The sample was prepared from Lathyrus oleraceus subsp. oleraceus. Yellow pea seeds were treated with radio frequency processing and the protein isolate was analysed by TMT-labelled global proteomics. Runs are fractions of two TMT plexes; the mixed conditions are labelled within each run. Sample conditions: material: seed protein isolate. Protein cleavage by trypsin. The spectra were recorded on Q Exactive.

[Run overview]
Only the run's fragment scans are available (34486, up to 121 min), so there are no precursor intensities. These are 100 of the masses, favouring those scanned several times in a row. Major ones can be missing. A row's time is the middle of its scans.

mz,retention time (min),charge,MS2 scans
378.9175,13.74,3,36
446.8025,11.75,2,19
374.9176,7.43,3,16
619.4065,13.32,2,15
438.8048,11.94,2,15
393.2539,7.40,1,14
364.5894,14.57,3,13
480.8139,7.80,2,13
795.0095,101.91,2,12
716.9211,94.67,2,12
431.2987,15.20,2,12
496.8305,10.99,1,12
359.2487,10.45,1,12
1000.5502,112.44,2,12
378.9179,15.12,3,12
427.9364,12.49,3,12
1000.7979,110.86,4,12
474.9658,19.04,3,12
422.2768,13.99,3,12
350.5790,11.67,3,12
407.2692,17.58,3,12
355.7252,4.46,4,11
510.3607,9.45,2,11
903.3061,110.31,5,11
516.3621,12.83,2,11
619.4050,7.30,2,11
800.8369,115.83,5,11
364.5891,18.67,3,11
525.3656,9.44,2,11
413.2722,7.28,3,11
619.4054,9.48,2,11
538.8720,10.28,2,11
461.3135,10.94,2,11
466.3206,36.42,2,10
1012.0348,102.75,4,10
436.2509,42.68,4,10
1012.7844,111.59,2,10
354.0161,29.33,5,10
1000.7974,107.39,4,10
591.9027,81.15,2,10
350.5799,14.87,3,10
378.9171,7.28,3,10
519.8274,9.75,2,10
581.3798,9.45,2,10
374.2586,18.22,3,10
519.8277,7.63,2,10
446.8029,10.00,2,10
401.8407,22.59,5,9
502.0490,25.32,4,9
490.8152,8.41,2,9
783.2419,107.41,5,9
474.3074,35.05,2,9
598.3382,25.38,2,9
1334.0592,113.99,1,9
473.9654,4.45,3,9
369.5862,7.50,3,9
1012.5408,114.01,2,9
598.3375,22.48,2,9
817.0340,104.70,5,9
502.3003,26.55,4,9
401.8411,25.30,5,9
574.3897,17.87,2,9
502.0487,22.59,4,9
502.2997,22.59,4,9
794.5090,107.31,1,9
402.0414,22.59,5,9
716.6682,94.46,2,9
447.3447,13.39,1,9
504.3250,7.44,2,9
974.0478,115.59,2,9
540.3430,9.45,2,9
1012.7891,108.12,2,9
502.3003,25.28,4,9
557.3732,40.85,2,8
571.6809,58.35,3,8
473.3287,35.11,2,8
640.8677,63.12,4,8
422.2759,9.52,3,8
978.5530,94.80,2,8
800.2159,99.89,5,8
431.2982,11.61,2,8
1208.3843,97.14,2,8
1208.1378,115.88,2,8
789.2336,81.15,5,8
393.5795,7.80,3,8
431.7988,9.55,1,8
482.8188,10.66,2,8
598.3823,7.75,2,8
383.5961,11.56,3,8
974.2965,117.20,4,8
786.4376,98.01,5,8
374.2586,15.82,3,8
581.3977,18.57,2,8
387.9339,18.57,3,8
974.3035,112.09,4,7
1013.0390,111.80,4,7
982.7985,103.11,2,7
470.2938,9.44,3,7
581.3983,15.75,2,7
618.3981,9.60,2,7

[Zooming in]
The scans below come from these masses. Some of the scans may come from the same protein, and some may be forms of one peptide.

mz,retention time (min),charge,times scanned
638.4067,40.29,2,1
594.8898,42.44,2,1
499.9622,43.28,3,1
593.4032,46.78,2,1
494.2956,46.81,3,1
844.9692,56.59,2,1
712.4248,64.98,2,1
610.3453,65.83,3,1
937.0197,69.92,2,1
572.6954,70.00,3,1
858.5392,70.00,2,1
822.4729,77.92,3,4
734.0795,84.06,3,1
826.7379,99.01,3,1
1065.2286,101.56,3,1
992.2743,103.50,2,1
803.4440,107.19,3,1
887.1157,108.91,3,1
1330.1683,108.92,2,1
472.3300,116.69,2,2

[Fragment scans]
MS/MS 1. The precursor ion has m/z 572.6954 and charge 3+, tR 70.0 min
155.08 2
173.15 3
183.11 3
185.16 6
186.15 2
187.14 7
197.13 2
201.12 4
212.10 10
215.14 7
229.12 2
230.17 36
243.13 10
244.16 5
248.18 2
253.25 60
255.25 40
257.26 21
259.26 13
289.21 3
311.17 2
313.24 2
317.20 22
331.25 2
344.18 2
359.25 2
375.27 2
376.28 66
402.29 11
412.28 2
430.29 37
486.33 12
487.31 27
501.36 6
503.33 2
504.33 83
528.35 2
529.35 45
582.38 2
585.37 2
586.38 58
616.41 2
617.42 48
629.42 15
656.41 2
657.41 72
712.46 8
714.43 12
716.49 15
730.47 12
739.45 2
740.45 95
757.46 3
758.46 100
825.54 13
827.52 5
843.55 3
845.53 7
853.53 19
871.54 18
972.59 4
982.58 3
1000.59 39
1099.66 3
Candidates:
1) [TMT6plex]-SIVGATLEVIQK[TMT6plex] (0.99)
Source protein: Large ribosomal subunit protein eL24 (KIW84_031473, A0A9D5AXH1)
Ion assignments: 376.28 y1 +K[TMT6plex], 504.33 y2 +Q, 617.42 y3 +I, 716.49 y4 +V, 845.53 y5 +E, 317.20 b1 +[TMT6plex]-S, 430.29 b2 +I, 529.35 b3 +V, 586.38 b4 +G, 657.41 b5 +A, 758.46 b6 +T, 871.54 b7 +L, 1000.59 b8 +E, 1099.66 b9 +V, 359.25 y1-NH3, 486.33 y2-H2O, 487.31 y2-NH3, 244.16 y2-NH3²⁺, 827.52 y5-H2O, 412.28 b2-H2O, 740.45 b6-H2O, 853.53 b7-H2O, 982.58 b8-H2O, 289.21 a1, 402.29 a2, 501.36 a3, 629.42 a5, 730.47 a6, 843.55 a7, 972.59 a8, 187.14 TL-CO internal, 197.13 TL-H2O internal, 201.12 EV-CO internal, 215.14 TL internal, 229.12 EV internal, 243.13 LE internal, 344.18 TLE internal, 230.17 tag ion

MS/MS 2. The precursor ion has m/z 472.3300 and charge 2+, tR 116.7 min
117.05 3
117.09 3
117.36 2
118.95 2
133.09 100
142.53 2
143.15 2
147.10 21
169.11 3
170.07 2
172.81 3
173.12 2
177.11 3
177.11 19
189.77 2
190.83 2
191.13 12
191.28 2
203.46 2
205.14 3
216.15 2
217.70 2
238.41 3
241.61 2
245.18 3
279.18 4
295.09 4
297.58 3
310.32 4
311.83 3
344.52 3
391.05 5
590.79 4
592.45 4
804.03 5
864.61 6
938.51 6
Candidates: unidentified

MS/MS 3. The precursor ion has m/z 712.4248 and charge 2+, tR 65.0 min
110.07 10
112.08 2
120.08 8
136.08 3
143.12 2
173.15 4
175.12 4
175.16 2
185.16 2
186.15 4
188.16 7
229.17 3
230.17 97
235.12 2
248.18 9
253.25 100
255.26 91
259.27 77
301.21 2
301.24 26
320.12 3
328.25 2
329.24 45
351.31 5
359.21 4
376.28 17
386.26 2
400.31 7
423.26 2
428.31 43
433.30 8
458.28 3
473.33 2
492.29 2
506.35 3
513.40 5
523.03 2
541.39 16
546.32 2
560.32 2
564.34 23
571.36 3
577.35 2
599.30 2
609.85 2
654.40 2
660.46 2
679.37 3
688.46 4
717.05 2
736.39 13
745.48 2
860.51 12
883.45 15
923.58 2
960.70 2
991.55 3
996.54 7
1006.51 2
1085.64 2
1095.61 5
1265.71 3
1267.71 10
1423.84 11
Candidates:
1) [TMT6plex]-VVIFGDMGK[TMT6plex] (0.99)
Source protein: Purple acid phosphatase (KIW84_043786, A0A9D5AS75)
Ion assignments: 376.28 y1 +K[TMT6plex], 433.30 y2 +G, 564.34 y3 +M, 679.37 y4 +D, 736.39 y5 +G, 883.45 y6 +F, 996.54 y7 +I, 1095.61 y8 +V, 329.24 b1 +[TMT6plex]-V, 428.31 b2 +V, 541.39 b3 +I, 688.46 b4 +F, 745.48 b5 +G, 860.51 b6 +D, 991.55 b7 +M, 546.32 y3-H2O, 301.24 a1, 400.31 a2, 513.40 a3, 660.46 a4, 1423.84 precursor, 320.12 FGD internal, 120.08 imm F, 230.17 tag ion

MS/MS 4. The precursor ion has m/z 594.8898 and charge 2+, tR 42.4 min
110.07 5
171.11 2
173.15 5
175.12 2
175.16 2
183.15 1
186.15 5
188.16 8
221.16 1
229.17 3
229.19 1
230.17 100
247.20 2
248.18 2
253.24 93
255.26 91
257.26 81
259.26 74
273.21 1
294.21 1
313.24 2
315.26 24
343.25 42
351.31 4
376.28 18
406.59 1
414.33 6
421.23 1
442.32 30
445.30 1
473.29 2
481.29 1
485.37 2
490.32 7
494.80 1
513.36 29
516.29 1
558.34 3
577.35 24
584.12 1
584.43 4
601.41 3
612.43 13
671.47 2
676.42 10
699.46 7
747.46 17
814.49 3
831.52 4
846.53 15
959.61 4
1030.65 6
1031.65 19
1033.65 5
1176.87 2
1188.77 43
Candidates:
1) [TMT6plex]-LVAVSNK[TMT6plex] (0.99)
Source protein: Purple acid phosphatase (KIW84_043786, A0A9D5AS75)
Ion assignments: 376.28 y1 +K[TMT6plex], 490.32 y2 +N, 577.35 y3 +S, 676.42 y4 +V, 747.46 y5 +A, 846.53 y6 +V, 343.25 b1 +[TMT6plex]-L, 442.32 b2 +V, 513.36 b3 +A, 612.43 b4 +V, 699.46 b5 +S, 473.29 y2-NH3, 315.26 a1, 414.33 a2, 485.37 a3, 584.43 a4, 671.47 a5, 1188.77 precursor, 230.17 tag ion

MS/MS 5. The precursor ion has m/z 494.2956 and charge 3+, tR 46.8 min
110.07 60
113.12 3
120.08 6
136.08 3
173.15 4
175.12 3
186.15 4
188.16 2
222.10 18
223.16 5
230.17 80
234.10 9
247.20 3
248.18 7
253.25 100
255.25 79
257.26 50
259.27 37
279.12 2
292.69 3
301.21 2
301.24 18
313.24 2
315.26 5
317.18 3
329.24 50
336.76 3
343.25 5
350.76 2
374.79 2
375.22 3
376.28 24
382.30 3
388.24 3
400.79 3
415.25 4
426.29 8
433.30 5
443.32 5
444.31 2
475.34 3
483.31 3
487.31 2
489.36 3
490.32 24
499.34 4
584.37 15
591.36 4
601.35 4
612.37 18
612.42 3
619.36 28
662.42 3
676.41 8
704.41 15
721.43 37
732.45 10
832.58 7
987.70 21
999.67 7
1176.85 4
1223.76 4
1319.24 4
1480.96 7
Candidates:
1) [TMT6plex]-VPWHIEGGK[TMT6plex] (0.99)
Source protein: Methyltransferase PMT26 (KIW84_071242, A0A9D4VK60)
Ion assignments: 376.28 y1 +K[TMT6plex], 433.30 y2 +G, 490.32 y3 +G, 619.36 y4 +E, 732.45 y5 +I, 329.24 b1 +[TMT6plex]-V, 426.29 b2 +P, 612.37 b3 +W, 375.22 b4²⁺ +H, 601.35 y4-H2O, 301.24 a1, 584.37 a3, 110.07 imm H, 230.17 tag ion

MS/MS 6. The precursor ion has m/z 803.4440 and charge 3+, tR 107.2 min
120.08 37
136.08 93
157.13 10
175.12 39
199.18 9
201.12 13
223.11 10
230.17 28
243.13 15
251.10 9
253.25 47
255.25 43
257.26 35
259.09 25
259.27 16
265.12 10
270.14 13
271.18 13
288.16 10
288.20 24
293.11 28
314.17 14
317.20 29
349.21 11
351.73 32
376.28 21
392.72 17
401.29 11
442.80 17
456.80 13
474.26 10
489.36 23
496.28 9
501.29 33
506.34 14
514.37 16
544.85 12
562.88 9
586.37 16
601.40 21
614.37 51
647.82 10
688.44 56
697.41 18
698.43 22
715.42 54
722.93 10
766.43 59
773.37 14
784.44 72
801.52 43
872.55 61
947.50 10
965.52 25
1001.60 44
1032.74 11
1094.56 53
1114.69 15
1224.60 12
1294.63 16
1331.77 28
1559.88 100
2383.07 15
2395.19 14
Candidates:
1) [TMT6plex]-SPSLTSYEEALEALSSLIIR (0.99)
Source protein: Folylpolyglutamate synthase (KIW84_021246, A0A9D4YCZ1)
Ion assignments: 175.12 y1 +R, 288.20 y2 +I, 401.29 y3 +I, 514.37 y4 +L, 601.40 y5 +S, 688.44 y6 +S, 801.52 y7 +L, 872.55 y8 +A, 1001.60 y9 +E, 1114.69 y10 +L, 317.20 b1 +[TMT6plex]-S, 501.29 b3 +PS, 614.37 b4 +L, 715.42 b5 +T, 965.52 b7 +SY, 1094.56 b8 +E, 1294.63 b10 +EA, 271.18 y2-NH3, 697.41 b5-H2O, 784.44 b6-H2O, 947.50 b7-H2O, 586.37 a4, 201.12 SL internal, 223.11 SY-CO internal, 243.13 LE internal, 251.10 SY internal, 259.09 EE internal, 265.12 YE-CO internal, 270.14 LSS-H2O internal, 288.16 LSS internal, 293.11 YE internal, 314.17 EAL internal, 136.08 imm Y, 230.17 tag ion

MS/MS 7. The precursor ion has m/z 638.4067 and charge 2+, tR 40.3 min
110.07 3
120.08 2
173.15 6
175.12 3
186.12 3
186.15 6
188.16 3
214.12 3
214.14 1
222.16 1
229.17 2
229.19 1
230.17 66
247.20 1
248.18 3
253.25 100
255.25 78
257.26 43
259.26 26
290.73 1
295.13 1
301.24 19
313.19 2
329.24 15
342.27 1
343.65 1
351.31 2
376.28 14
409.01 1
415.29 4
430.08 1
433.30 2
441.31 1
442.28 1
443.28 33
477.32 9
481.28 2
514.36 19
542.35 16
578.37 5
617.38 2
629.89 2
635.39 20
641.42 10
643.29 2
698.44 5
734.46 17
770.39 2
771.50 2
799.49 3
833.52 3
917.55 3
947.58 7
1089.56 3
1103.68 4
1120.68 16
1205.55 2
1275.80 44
Candidates:
1) [TMT6plex]-VNVVGTTK[TMT6plex] (0.99)
Source protein: Very-long-chain 3-oxoacyl-CoA reductase 1 (KIW84_052811, A0A9D4WR45)
Ion assignments: 376.28 y1 +K[TMT6plex], 477.32 y2 +T, 578.37 y3 +T, 635.39 y4 +G, 734.46 y5 +V, 833.52 y6 +V, 947.58 y7 +N, 329.24 b1 +[TMT6plex]-V, 443.28 b2 +N, 542.35 b3 +V, 641.42 b4 +V, 698.44 b5 +G, 799.49 b6 +T, 617.38 y4-H2O, 301.24 a1, 415.29 a2, 514.36 a3, 629.89 precursor-NH3²⁺, 1275.80 precursor, 313.19 NVV internal, 230.17 tag ion

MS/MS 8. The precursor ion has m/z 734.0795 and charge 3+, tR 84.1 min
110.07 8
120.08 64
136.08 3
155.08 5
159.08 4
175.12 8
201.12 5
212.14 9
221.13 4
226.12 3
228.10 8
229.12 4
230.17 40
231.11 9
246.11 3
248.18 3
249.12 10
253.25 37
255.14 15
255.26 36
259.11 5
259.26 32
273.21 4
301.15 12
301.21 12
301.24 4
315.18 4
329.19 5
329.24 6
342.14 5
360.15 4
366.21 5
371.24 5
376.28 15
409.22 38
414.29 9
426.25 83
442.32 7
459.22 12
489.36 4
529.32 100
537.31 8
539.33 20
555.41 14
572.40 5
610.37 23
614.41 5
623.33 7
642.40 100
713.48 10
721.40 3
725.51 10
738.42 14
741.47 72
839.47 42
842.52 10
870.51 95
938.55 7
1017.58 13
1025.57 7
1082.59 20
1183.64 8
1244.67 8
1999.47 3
Candidates:
1) [TMT6plex]-ALDLVEFTGSVTQAIPGPR (0.99)
Source protein: Nudix hydrolase domain-containing protein (KIW84_052770, A0A9D4W1M1)
Ion assignments: 175.12 y1 +R, 329.19 y3 +GP, 426.25 y4 +P, 539.33 y5 +I, 610.37 y6 +A, 738.42 y7 +Q, 839.47 y8 +T, 938.55 y9 +V, 1025.57 y10 +S, 1082.59 y11 +G, 1183.64 y12 +T, 301.21 b1 +[TMT6plex]-A, 414.29 b2 +L, 529.32 b3 +D, 642.40 b4 +L, 741.47 b5 +V, 870.51 b6 +E, 1017.58 b7 +F, 255.14 y2-NH3, 409.22 y4-NH3, 721.40 y7-NH3, 1244.67 b10-H2O, 273.21 a1, 614.41 a4, 713.48 a5, 842.52 a6, 155.08 PG internal, 159.08 TG internal, 201.12 VT internal, 221.13 FT-CO internal, 228.10 TGS-H2O internal, 229.12 LD internal, 231.11 FT-H2O internal, 246.11 TGS internal, 249.12 FT internal, 301.15 TQA internal, 120.08 imm F, 230.17 tag ion

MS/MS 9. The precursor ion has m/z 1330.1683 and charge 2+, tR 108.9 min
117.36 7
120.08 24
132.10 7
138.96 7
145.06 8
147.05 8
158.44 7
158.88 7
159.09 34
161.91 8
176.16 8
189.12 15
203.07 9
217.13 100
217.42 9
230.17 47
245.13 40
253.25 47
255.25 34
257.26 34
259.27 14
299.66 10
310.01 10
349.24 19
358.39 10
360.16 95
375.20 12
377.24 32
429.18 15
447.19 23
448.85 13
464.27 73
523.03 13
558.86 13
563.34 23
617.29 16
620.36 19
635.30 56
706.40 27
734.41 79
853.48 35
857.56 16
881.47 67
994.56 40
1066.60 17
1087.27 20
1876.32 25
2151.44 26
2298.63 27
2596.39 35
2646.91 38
Candidates:
1) [TMT6plex]-FSVGNFLAGESWISGSGVPFDSGL (0.90)
Source protein: Pectinesterase (KIW84_070320, A0A9D4VGH9)
Ion assignments: 132.10 y1 +L, 189.12 y2 +G, 635.30 y6, 377.24 b1 +[TMT6plex]-F, 464.27 b2 +S, 563.34 b3 +V, 620.36 b4 +G, 734.41 b5 +N, 881.47 b6 +F, 994.56 b7 +L, 617.29 y6-H2O, 349.24 a1, 706.40 a5, 853.48 a6, 360.16 PFD internal, 375.20 NFL internal, 447.19 PFDS internal, 120.08 imm F, 159.09 imm W, 230.17 tag ion

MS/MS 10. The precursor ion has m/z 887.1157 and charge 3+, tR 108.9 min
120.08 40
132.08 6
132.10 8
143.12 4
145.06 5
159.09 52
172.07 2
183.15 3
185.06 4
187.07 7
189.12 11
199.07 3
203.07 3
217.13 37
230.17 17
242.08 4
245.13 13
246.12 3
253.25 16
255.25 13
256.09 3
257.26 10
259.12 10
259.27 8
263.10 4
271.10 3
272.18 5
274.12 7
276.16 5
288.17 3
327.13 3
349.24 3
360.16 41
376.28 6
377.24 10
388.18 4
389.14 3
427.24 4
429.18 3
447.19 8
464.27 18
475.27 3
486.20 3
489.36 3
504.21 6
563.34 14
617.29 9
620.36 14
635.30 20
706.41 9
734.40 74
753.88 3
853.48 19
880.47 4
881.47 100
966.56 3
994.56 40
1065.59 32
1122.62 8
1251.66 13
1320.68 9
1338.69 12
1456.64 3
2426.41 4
Same neutral mass as scan 9, at another charge and at about the same time. Shared peaks include scan 9's b3, b4, b5, b6, b7, y1, y2 and y6.
Candidates:
1) [TMT6plex]-FSVGNFLAGESWISGSGVPFDSGL (0.99)
Source protein: Pectinesterase (KIW84_070320, A0A9D4VGH9)
Ion assignments: 132.10 y1 +L, 189.12 y2 +G, 276.16 y3 +S, 635.30 y6 +PFD, 377.24 b1 +[TMT6plex]-F, 464.27 b2 +S, 563.34 b3 +V, 620.36 b4 +G, 734.40 b5 +N, 881.47 b6 +F, 994.56 b7 +L, 1065.59 b8 +A, 1122.62 b9 +G, 1251.66 b10 +E, 1338.69 b11 +S, 617.29 y6-H2O, 1320.68 b11-H2O, 349.24 a1, 706.41 a5, 853.48 a6, 966.56 a7, 145.06 SG internal, 172.07 GN internal, 185.06 DS-H2O internal, 187.07 GE internal, 203.07 DS internal, 217.13 PF-CO internal, 245.13 PF internal, 246.12 SW-CO internal, 263.10 FD internal, 274.12 SW internal, 360.16 PFD internal, 447.19 PFDS internal, 504.21 PFDSG internal, 120.08 imm F, 159.09 imm W, 230.17 tag ion

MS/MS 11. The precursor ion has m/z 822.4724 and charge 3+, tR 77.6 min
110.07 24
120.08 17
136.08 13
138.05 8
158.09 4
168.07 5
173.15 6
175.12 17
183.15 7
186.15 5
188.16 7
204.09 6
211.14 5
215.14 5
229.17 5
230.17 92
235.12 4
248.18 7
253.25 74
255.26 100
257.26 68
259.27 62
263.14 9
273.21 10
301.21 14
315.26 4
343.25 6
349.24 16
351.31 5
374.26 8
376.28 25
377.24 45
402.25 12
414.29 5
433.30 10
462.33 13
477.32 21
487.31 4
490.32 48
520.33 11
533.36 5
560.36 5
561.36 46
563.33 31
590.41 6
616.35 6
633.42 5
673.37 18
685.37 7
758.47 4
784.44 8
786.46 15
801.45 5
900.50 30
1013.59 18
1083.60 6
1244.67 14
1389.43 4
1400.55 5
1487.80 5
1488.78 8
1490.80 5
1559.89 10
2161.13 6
Candidates: no reliable match

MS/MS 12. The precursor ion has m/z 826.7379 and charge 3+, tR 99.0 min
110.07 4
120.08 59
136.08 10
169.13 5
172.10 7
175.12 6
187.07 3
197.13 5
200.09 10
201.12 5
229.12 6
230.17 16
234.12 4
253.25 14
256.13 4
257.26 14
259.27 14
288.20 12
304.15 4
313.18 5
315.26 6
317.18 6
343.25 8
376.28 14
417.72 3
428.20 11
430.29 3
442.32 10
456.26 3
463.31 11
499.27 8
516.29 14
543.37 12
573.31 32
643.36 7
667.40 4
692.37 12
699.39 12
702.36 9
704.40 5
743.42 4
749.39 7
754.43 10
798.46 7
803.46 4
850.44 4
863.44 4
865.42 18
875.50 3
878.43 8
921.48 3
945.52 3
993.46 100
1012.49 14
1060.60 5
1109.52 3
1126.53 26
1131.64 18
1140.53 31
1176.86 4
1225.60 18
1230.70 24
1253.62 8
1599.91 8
Candidates:
1) [+229.1629]-IVTC[+45.9877]GEDFLVNFYEGPPFR (0.90)
Source protein: Actin-interacting protein 1-2 (KIW84_070124, A0A9D4VGM4)
Ion assignments: 175.12 y1 +R, 516.29 y4 +PPF, 573.31 y5 +G, 702.36 y6 +E, 865.42 y7 +Y, 1012.49 y8 +F, 1126.53 y9 +N, 1225.60 y10 +V, 343.25 b1 +[+229.1629]-I, 442.32 b2 +V, 543.37 b3 +T, 692.37 b4 +C[+45.9877], 749.39 b5 +G, 878.43 b6 +E, 993.46 b7 +D, 1140.53 b8 +F, 1253.62 b9 +L, 499.27 y4-NH3, 315.26 a1, 850.44 a6, 187.07 GE internal, 201.12 VT internal, 120.08 imm F, 136.08 imm Y, 230.17 tag ion

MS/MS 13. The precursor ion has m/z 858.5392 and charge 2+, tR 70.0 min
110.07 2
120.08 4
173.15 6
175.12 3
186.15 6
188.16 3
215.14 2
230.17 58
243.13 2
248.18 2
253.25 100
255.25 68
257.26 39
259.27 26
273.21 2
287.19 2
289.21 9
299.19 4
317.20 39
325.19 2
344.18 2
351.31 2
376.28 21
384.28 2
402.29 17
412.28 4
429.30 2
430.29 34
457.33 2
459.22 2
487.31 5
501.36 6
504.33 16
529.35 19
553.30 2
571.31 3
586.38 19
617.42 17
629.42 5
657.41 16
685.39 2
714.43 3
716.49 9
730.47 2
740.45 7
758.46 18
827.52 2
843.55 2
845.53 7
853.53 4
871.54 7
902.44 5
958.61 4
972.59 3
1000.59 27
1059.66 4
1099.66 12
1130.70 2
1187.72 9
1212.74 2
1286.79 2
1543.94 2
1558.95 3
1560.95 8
The same neutral mass as scan 1, at another charge and at about the same time. Shared peaks include that scan's b7, b8, b9, y1, y2, y3, y4 and y5.
Candidates:
1) [TMT6plex]-SIVGATLEVIQK[TMT6plex] (0.99)
Source protein: Large ribosomal subunit protein eL24 (KIW84_031473, A0A9D5AXH1)
Ion assignments: 376.28 y1 +K[TMT6plex], 504.33 y2 +Q, 617.42 y3 +I, 716.49 y4 +V, 845.53 y5 +E, 958.61 y6 +L, 1059.66 y7 +T, 1130.70 y8 +A, 1187.72 y9 +G, 1286.79 y10 +V, 317.20 b1 +[TMT6plex]-S, 430.29 b2 +I, 529.35 b3 +V, 586.38 b4 +G, 657.41 b5 +A, 758.46 b6 +T, 871.54 b7 +L, 1000.59 b8 +E, 1099.66 b9 +V, 1212.74 b10 +I, 487.31 y2-NH3, 827.52 y5-H2O, 412.28 b2-H2O, 740.45 b6-H2O, 853.53 b7-H2O, 289.21 a1, 402.29 a2, 501.36 a3, 629.42 a5, 730.47 a6, 843.55 a7, 972.59 a8, 215.14 TL internal, 243.13 LE internal, 344.18 TLE internal, 230.17 tag ion

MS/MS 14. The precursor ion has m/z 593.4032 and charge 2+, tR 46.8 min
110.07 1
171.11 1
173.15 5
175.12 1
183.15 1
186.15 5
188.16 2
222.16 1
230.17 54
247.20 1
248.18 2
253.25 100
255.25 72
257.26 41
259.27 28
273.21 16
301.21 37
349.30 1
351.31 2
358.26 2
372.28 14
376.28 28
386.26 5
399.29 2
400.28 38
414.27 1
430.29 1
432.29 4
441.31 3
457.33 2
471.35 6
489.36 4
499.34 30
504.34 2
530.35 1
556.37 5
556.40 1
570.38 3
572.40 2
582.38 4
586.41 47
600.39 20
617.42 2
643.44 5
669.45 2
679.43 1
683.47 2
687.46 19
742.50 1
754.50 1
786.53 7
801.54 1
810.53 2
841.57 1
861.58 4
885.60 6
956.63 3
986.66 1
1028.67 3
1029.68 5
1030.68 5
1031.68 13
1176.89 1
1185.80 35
Candidates:
1) [TMT6plex]-AVVTPLK[TMT6plex] (0.99)
Source protein: aldehyde dehydrogenase (NAD(+)) (KIW84_043710, A0A9D5APG0)
Ion assignments: 376.28 y1 +K[TMT6plex], 489.36 y2 +L, 586.41 y3 +P, 687.46 y4 +T, 786.53 y5 +V, 885.60 y6 +V, 301.21 b1 +[TMT6plex]-A, 400.28 b2 +V, 499.34 b3 +V, 600.39 b4 +T, 810.53 b6 +PL, 358.26 y1-H2O, 669.45 y4-H2O, 582.38 b4-H2O, 679.43 b5-H2O, 273.21 a1, 372.28 a2, 471.35 a3, 572.40 a4, 1185.80 precursor, 230.17 tag ion

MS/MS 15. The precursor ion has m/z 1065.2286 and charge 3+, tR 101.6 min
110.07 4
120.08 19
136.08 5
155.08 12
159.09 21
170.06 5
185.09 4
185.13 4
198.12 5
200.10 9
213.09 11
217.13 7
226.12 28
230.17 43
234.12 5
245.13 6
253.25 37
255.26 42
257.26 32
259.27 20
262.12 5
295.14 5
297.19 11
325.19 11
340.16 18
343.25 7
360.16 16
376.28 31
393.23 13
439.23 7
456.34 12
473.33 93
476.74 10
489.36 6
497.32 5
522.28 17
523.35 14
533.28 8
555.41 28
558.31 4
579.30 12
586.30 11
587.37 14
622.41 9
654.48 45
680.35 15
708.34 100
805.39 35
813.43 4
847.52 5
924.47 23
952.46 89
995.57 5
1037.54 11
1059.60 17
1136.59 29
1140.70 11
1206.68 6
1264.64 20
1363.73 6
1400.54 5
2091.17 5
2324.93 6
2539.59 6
Candidates:
1) [TMT6plex]-YEGEPFLAQVWPGAVNFPDFLNPK[TMT6plex] (0.99)
Source protein: NAD(P)H-dependent D-xylose reductase (XR) (KIW84_022454, A0A9D4YCJ8)
Ion assignments: 376.28 y1 +K[TMT6plex], 473.33 y2 +P, 587.37 y3 +N, 847.52 y5 +FL, 1059.60 y7 +PD, 1206.68 y8 +F, 393.23 b1 +[TMT6plex]-Y, 522.28 b2 +E, 579.30 b3 +G, 708.34 b4 +E, 805.39 b5 +P, 952.46 b6 +F, 1136.59 b8 +LA, 1264.64 b9 +Q, 680.35 a4, 924.47 a6, 155.08 PG internal, 185.09 PD-CO internal, 185.13 LA internal, 200.10 AQ internal, 213.09 PD internal, 217.13 PF-CO internal, 226.12 PGA internal, 234.12 NF-CO internal, 245.13 PF internal, 262.12 NF internal, 325.19 LNP internal, 360.16 FPD internal, 439.23 PGAVN internal, 586.30 PGAVNF internal, 120.08 imm F, 136.08 imm Y, 159.09 imm W, 230.17 tag ion

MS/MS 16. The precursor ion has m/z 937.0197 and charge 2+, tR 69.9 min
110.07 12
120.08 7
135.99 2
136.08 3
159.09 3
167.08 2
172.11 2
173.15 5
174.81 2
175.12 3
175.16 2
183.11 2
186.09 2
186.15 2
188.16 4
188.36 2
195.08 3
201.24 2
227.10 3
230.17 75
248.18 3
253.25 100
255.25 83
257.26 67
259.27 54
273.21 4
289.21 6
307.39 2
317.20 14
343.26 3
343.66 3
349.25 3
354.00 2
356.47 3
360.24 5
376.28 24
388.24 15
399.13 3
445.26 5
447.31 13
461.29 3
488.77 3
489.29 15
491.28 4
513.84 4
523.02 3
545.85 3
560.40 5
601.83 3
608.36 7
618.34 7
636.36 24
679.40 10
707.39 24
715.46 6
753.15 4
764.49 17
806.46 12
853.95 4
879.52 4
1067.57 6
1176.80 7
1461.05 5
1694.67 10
Candidates:
1) [TMT6plex]-SATFAVMGDGFIAK[TMT6plex] (0.99)
Source protein: Pectinesterase (KIW84_070320, A0A9D4VGH9)
Ion assignments: 376.28 y1 +K[TMT6plex], 447.31 y2 +A, 560.40 y3 +I, 764.49 y5 +GF, 879.52 y6 +D, 1067.57 y8 +MG, 317.20 b1 +[TMT6plex]-S, 388.24 b2 +A, 489.29 b3 +T, 636.36 b4 +F, 707.39 b5 +A, 806.46 b6 +V, 618.34 b4-H2O, 289.21 a1, 360.24 a2, 461.29 a3, 608.36 a4, 679.40 a5, 120.08 imm F, 230.17 tag ion

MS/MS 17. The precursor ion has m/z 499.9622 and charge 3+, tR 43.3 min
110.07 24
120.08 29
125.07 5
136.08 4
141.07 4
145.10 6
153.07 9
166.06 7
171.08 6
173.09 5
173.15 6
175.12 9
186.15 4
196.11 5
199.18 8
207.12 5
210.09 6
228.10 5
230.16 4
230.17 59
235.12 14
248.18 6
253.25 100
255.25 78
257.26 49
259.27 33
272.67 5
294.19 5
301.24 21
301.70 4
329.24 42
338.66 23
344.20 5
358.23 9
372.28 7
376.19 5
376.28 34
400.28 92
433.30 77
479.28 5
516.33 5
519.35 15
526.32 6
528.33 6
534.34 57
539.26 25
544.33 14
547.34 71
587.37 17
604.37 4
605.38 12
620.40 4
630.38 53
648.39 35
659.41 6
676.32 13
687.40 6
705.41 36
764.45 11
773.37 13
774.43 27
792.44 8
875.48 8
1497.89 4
Candidates:
1) [TMT6plex]-VAFTGSTATGK[TMT6plex] (0.99)
Source protein: aldehyde dehydrogenase (NAD(+)) (KIW84_043710, A0A9D5APG0)
Ion assignments: 376.28 y1 +K[TMT6plex], 433.30 y2 +G, 534.34 y3 +T, 605.38 y4 +A, 329.24 b1 +[TMT6plex]-V, 400.28 b2 +A, 547.34 b3 +F, 648.39 b4 +T, 705.41 b5 +G, 792.44 b6 +S, 516.33 y3-H2O, 587.37 y4-H2O, 294.19 y4-H2O²⁺, 630.38 b4-H2O, 687.40 b5-H2O, 774.43 b6-H2O, 875.48 b7-H2O, 301.24 a1, 372.28 a2, 519.35 a3, 620.40 a4, 764.45 a6, 145.10 TA-CO internal, 173.09 TA internal, 120.08 imm F, 230.17 tag ion

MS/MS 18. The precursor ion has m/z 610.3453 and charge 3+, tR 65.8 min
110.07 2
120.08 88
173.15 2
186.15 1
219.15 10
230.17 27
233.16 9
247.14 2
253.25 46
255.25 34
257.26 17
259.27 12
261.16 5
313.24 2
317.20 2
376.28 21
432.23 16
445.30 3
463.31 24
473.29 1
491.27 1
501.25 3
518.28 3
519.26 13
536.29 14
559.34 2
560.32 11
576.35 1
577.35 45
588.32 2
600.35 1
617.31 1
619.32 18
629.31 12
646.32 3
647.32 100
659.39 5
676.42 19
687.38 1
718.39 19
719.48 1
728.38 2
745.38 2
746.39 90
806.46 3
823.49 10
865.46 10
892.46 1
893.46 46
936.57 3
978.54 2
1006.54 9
Candidates:
1) [TMT6plex]-SDSQVFLFVNSK[TMT6plex] (0.99)
Source protein: Large ribosomal subunit protein eL24 (KIW84_031473, A0A9D5AXH1)
Ion assignments: 376.28 y1 +K[TMT6plex], 463.31 y2 +S, 577.35 y3 +N, 676.42 y4 +V, 823.49 y5 +F, 936.57 y6 +L, 317.20 b1 +[TMT6plex]-S, 432.23 b2 +D, 519.26 b3 +S, 647.32 b4 +Q, 746.39 b5 +V, 893.46 b6 +F, 1006.54 b7 +L, 445.30 y2-H2O, 559.34 y3-H2O, 560.32 y3-NH3, 659.39 y4-NH3, 806.46 y5-NH3, 501.25 b3-H2O, 629.31 b4-H2O, 728.38 b5-H2O, 491.27 a3, 619.32 a4, 718.39 a5, 865.46 a6, 978.54 a7, 219.15 VF-CO internal, 233.16 FL-CO internal, 247.14 VF internal, 261.16 FL internal, 120.08 imm F, 230.17 tag ion

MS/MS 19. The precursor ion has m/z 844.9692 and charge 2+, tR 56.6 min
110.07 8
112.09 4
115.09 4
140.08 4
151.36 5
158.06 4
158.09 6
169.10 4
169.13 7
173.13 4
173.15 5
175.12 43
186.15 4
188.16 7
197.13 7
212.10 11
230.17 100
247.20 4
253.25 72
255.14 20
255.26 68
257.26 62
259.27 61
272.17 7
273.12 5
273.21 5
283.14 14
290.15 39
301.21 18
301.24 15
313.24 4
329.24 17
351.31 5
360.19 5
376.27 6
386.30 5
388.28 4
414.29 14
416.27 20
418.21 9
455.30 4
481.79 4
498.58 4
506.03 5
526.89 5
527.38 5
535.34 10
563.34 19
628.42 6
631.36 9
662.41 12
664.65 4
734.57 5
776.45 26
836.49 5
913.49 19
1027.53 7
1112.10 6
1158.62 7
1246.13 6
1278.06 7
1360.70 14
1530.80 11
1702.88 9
Candidates:
1) [TMT6plex]-VSFVNPNAPVYPR (0.99)
Source protein: Purple acid phosphatase (KIW84_043786, A0A9D5AS75)
Ion assignments: 175.12 y1 +R, 272.17 y2 +P, 631.36 y5 +PVY, 913.49 y8 +PNA, 1027.53 y9 +N, 1360.70 y12 +SFV, 329.24 b1 +[TMT6plex]-V, 416.27 b2 +S, 563.34 b3 +F, 662.41 b4 +V, 776.45 b5 +N, 158.09 y1-NH3, 255.14 y2-NH3, 418.21 y3-NH3, 301.24 a1, 388.28 a2, 535.34 a3, 283.14 PNA internal, 360.19 PVY internal, 112.09 imm R-NH3, 230.17 tag ion

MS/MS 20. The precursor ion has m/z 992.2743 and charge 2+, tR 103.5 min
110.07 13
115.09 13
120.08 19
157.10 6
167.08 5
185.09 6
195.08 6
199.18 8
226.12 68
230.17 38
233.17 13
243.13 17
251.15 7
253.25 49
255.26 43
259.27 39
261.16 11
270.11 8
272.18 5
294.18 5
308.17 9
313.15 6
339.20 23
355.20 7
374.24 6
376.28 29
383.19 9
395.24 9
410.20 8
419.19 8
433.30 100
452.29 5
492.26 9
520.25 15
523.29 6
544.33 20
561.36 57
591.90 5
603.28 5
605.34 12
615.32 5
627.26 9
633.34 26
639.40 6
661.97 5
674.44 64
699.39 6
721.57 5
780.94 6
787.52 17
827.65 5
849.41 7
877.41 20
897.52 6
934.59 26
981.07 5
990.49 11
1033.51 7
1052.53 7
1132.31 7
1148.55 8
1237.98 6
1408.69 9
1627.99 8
Candidates: none found

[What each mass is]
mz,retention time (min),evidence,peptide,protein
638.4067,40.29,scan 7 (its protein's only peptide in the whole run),[TMT6plex]-VNVVGTTK[TMT6plex],Very-long-chain 3-oxoacyl-CoA reductase 1 (A0A9D4WR45) (rests on one peptide)
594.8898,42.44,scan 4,[TMT6plex]-LVAVSNK[TMT6plex],Purple acid phosphatase (A0A9D5AS75)
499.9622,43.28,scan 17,[TMT6plex]-VAFTGSTATGK[TMT6plex],aldehyde dehydrogenase (NAD(+)) (A0A9D5APG0)
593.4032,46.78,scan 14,[TMT6plex]-AVVTPLK[TMT6plex],aldehyde dehydrogenase (NAD(+)) (A0A9D5APG0)
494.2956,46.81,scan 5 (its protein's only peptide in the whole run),[TMT6plex]-VPWHIEGGK[TMT6plex],Methyltransferase PMT26 (A0A9D4VK60) (rests on one peptide)
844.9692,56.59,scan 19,[TMT6plex]-VSFVNPNAPVYPR,Purple acid phosphatase (A0A9D5AS75)
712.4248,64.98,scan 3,[TMT6plex]-VVIFGDMGK[TMT6plex],Purple acid phosphatase (A0A9D5AS75)
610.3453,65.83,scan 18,[TMT6plex]-SDSQVFLFVNSK[TMT6plex],Large ribosomal subunit protein eL24 (A0A9D5AXH1)
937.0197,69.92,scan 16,[TMT6plex]-SATFAVMGDGFIAK[TMT6plex],Pectinesterase (A0A9D4VGH9)
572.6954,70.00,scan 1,[TMT6plex]-SIVGATLEVIQK[TMT6plex],Large ribosomal subunit protein eL24 (A0A9D5AXH1)
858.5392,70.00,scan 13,[TMT6plex]-SIVGATLEVIQK[TMT6plex],Large ribosomal subunit protein eL24 (A0A9D5AXH1)
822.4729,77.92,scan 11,not assigned,-
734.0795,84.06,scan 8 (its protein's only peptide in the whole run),[TMT6plex]-ALDLVEFTGSVTQAIPGPR,Nudix hydrolase domain-containing protein (A0A9D4W1M1) (rests on one peptide)
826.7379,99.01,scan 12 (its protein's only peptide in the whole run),[+229.1629]-IVTC[+45.9877]GEDFLVNFYEGPPFR,Actin-interacting protein 1-2 (A0A9D4VGM4) (rests on one peptide)
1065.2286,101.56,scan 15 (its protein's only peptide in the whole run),[TMT6plex]-YEGEPFLAQVWPGAVNFPDFLNPK[TMT6plex],NAD(P)H-dependent D-xylose reductase (XR) (A0A9D4YCJ8) (rests on one peptide)
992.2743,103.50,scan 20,not assigned,-
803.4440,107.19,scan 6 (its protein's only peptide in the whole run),[TMT6plex]-SPSLTSYEEALEALSSLIIR,Folylpolyglutamate synthase (A0A9D4YCZ1) (rests on one peptide)
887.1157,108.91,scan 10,[TMT6plex]-FSVGNFLAGESWISGSGVPFDSGL,Pectinesterase (A0A9D4VGH9)
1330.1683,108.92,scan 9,[TMT6plex]-FSVGNFLAGESWISGSGVPFDSGL,Pectinesterase (A0A9D4VGH9)
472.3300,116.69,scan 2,not assigned,-

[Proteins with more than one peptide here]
- Scans 1, 13 and 18: 2 peptides of Large ribosomal subunit protein eL24 (KIW84_031473, A0A9D5AXH1). These scans cover residues 26-37 and 84-95 of its 163 residues.
- Scans 3, 4 and 19: 3 peptides of Purple acid phosphatase (KIW84_043786, A0A9D5AS75). These scans cover residues 157-176 and 292-300 of its 615 residues.
- Scans 9, 10 and 16: 2 peptides of Pectinesterase (KIW84_070320, A0A9D4VGH9). These scans cover residues 302-315 and 512-535 of its 535 residues.
- Scans 14 and 17: 2 peptides of aldehyde dehydrogenase (NAD(+)) (KIW84_043710, A0A9D5APG0). These scans cover residues 281-291 and 530-536 of its 541 residues.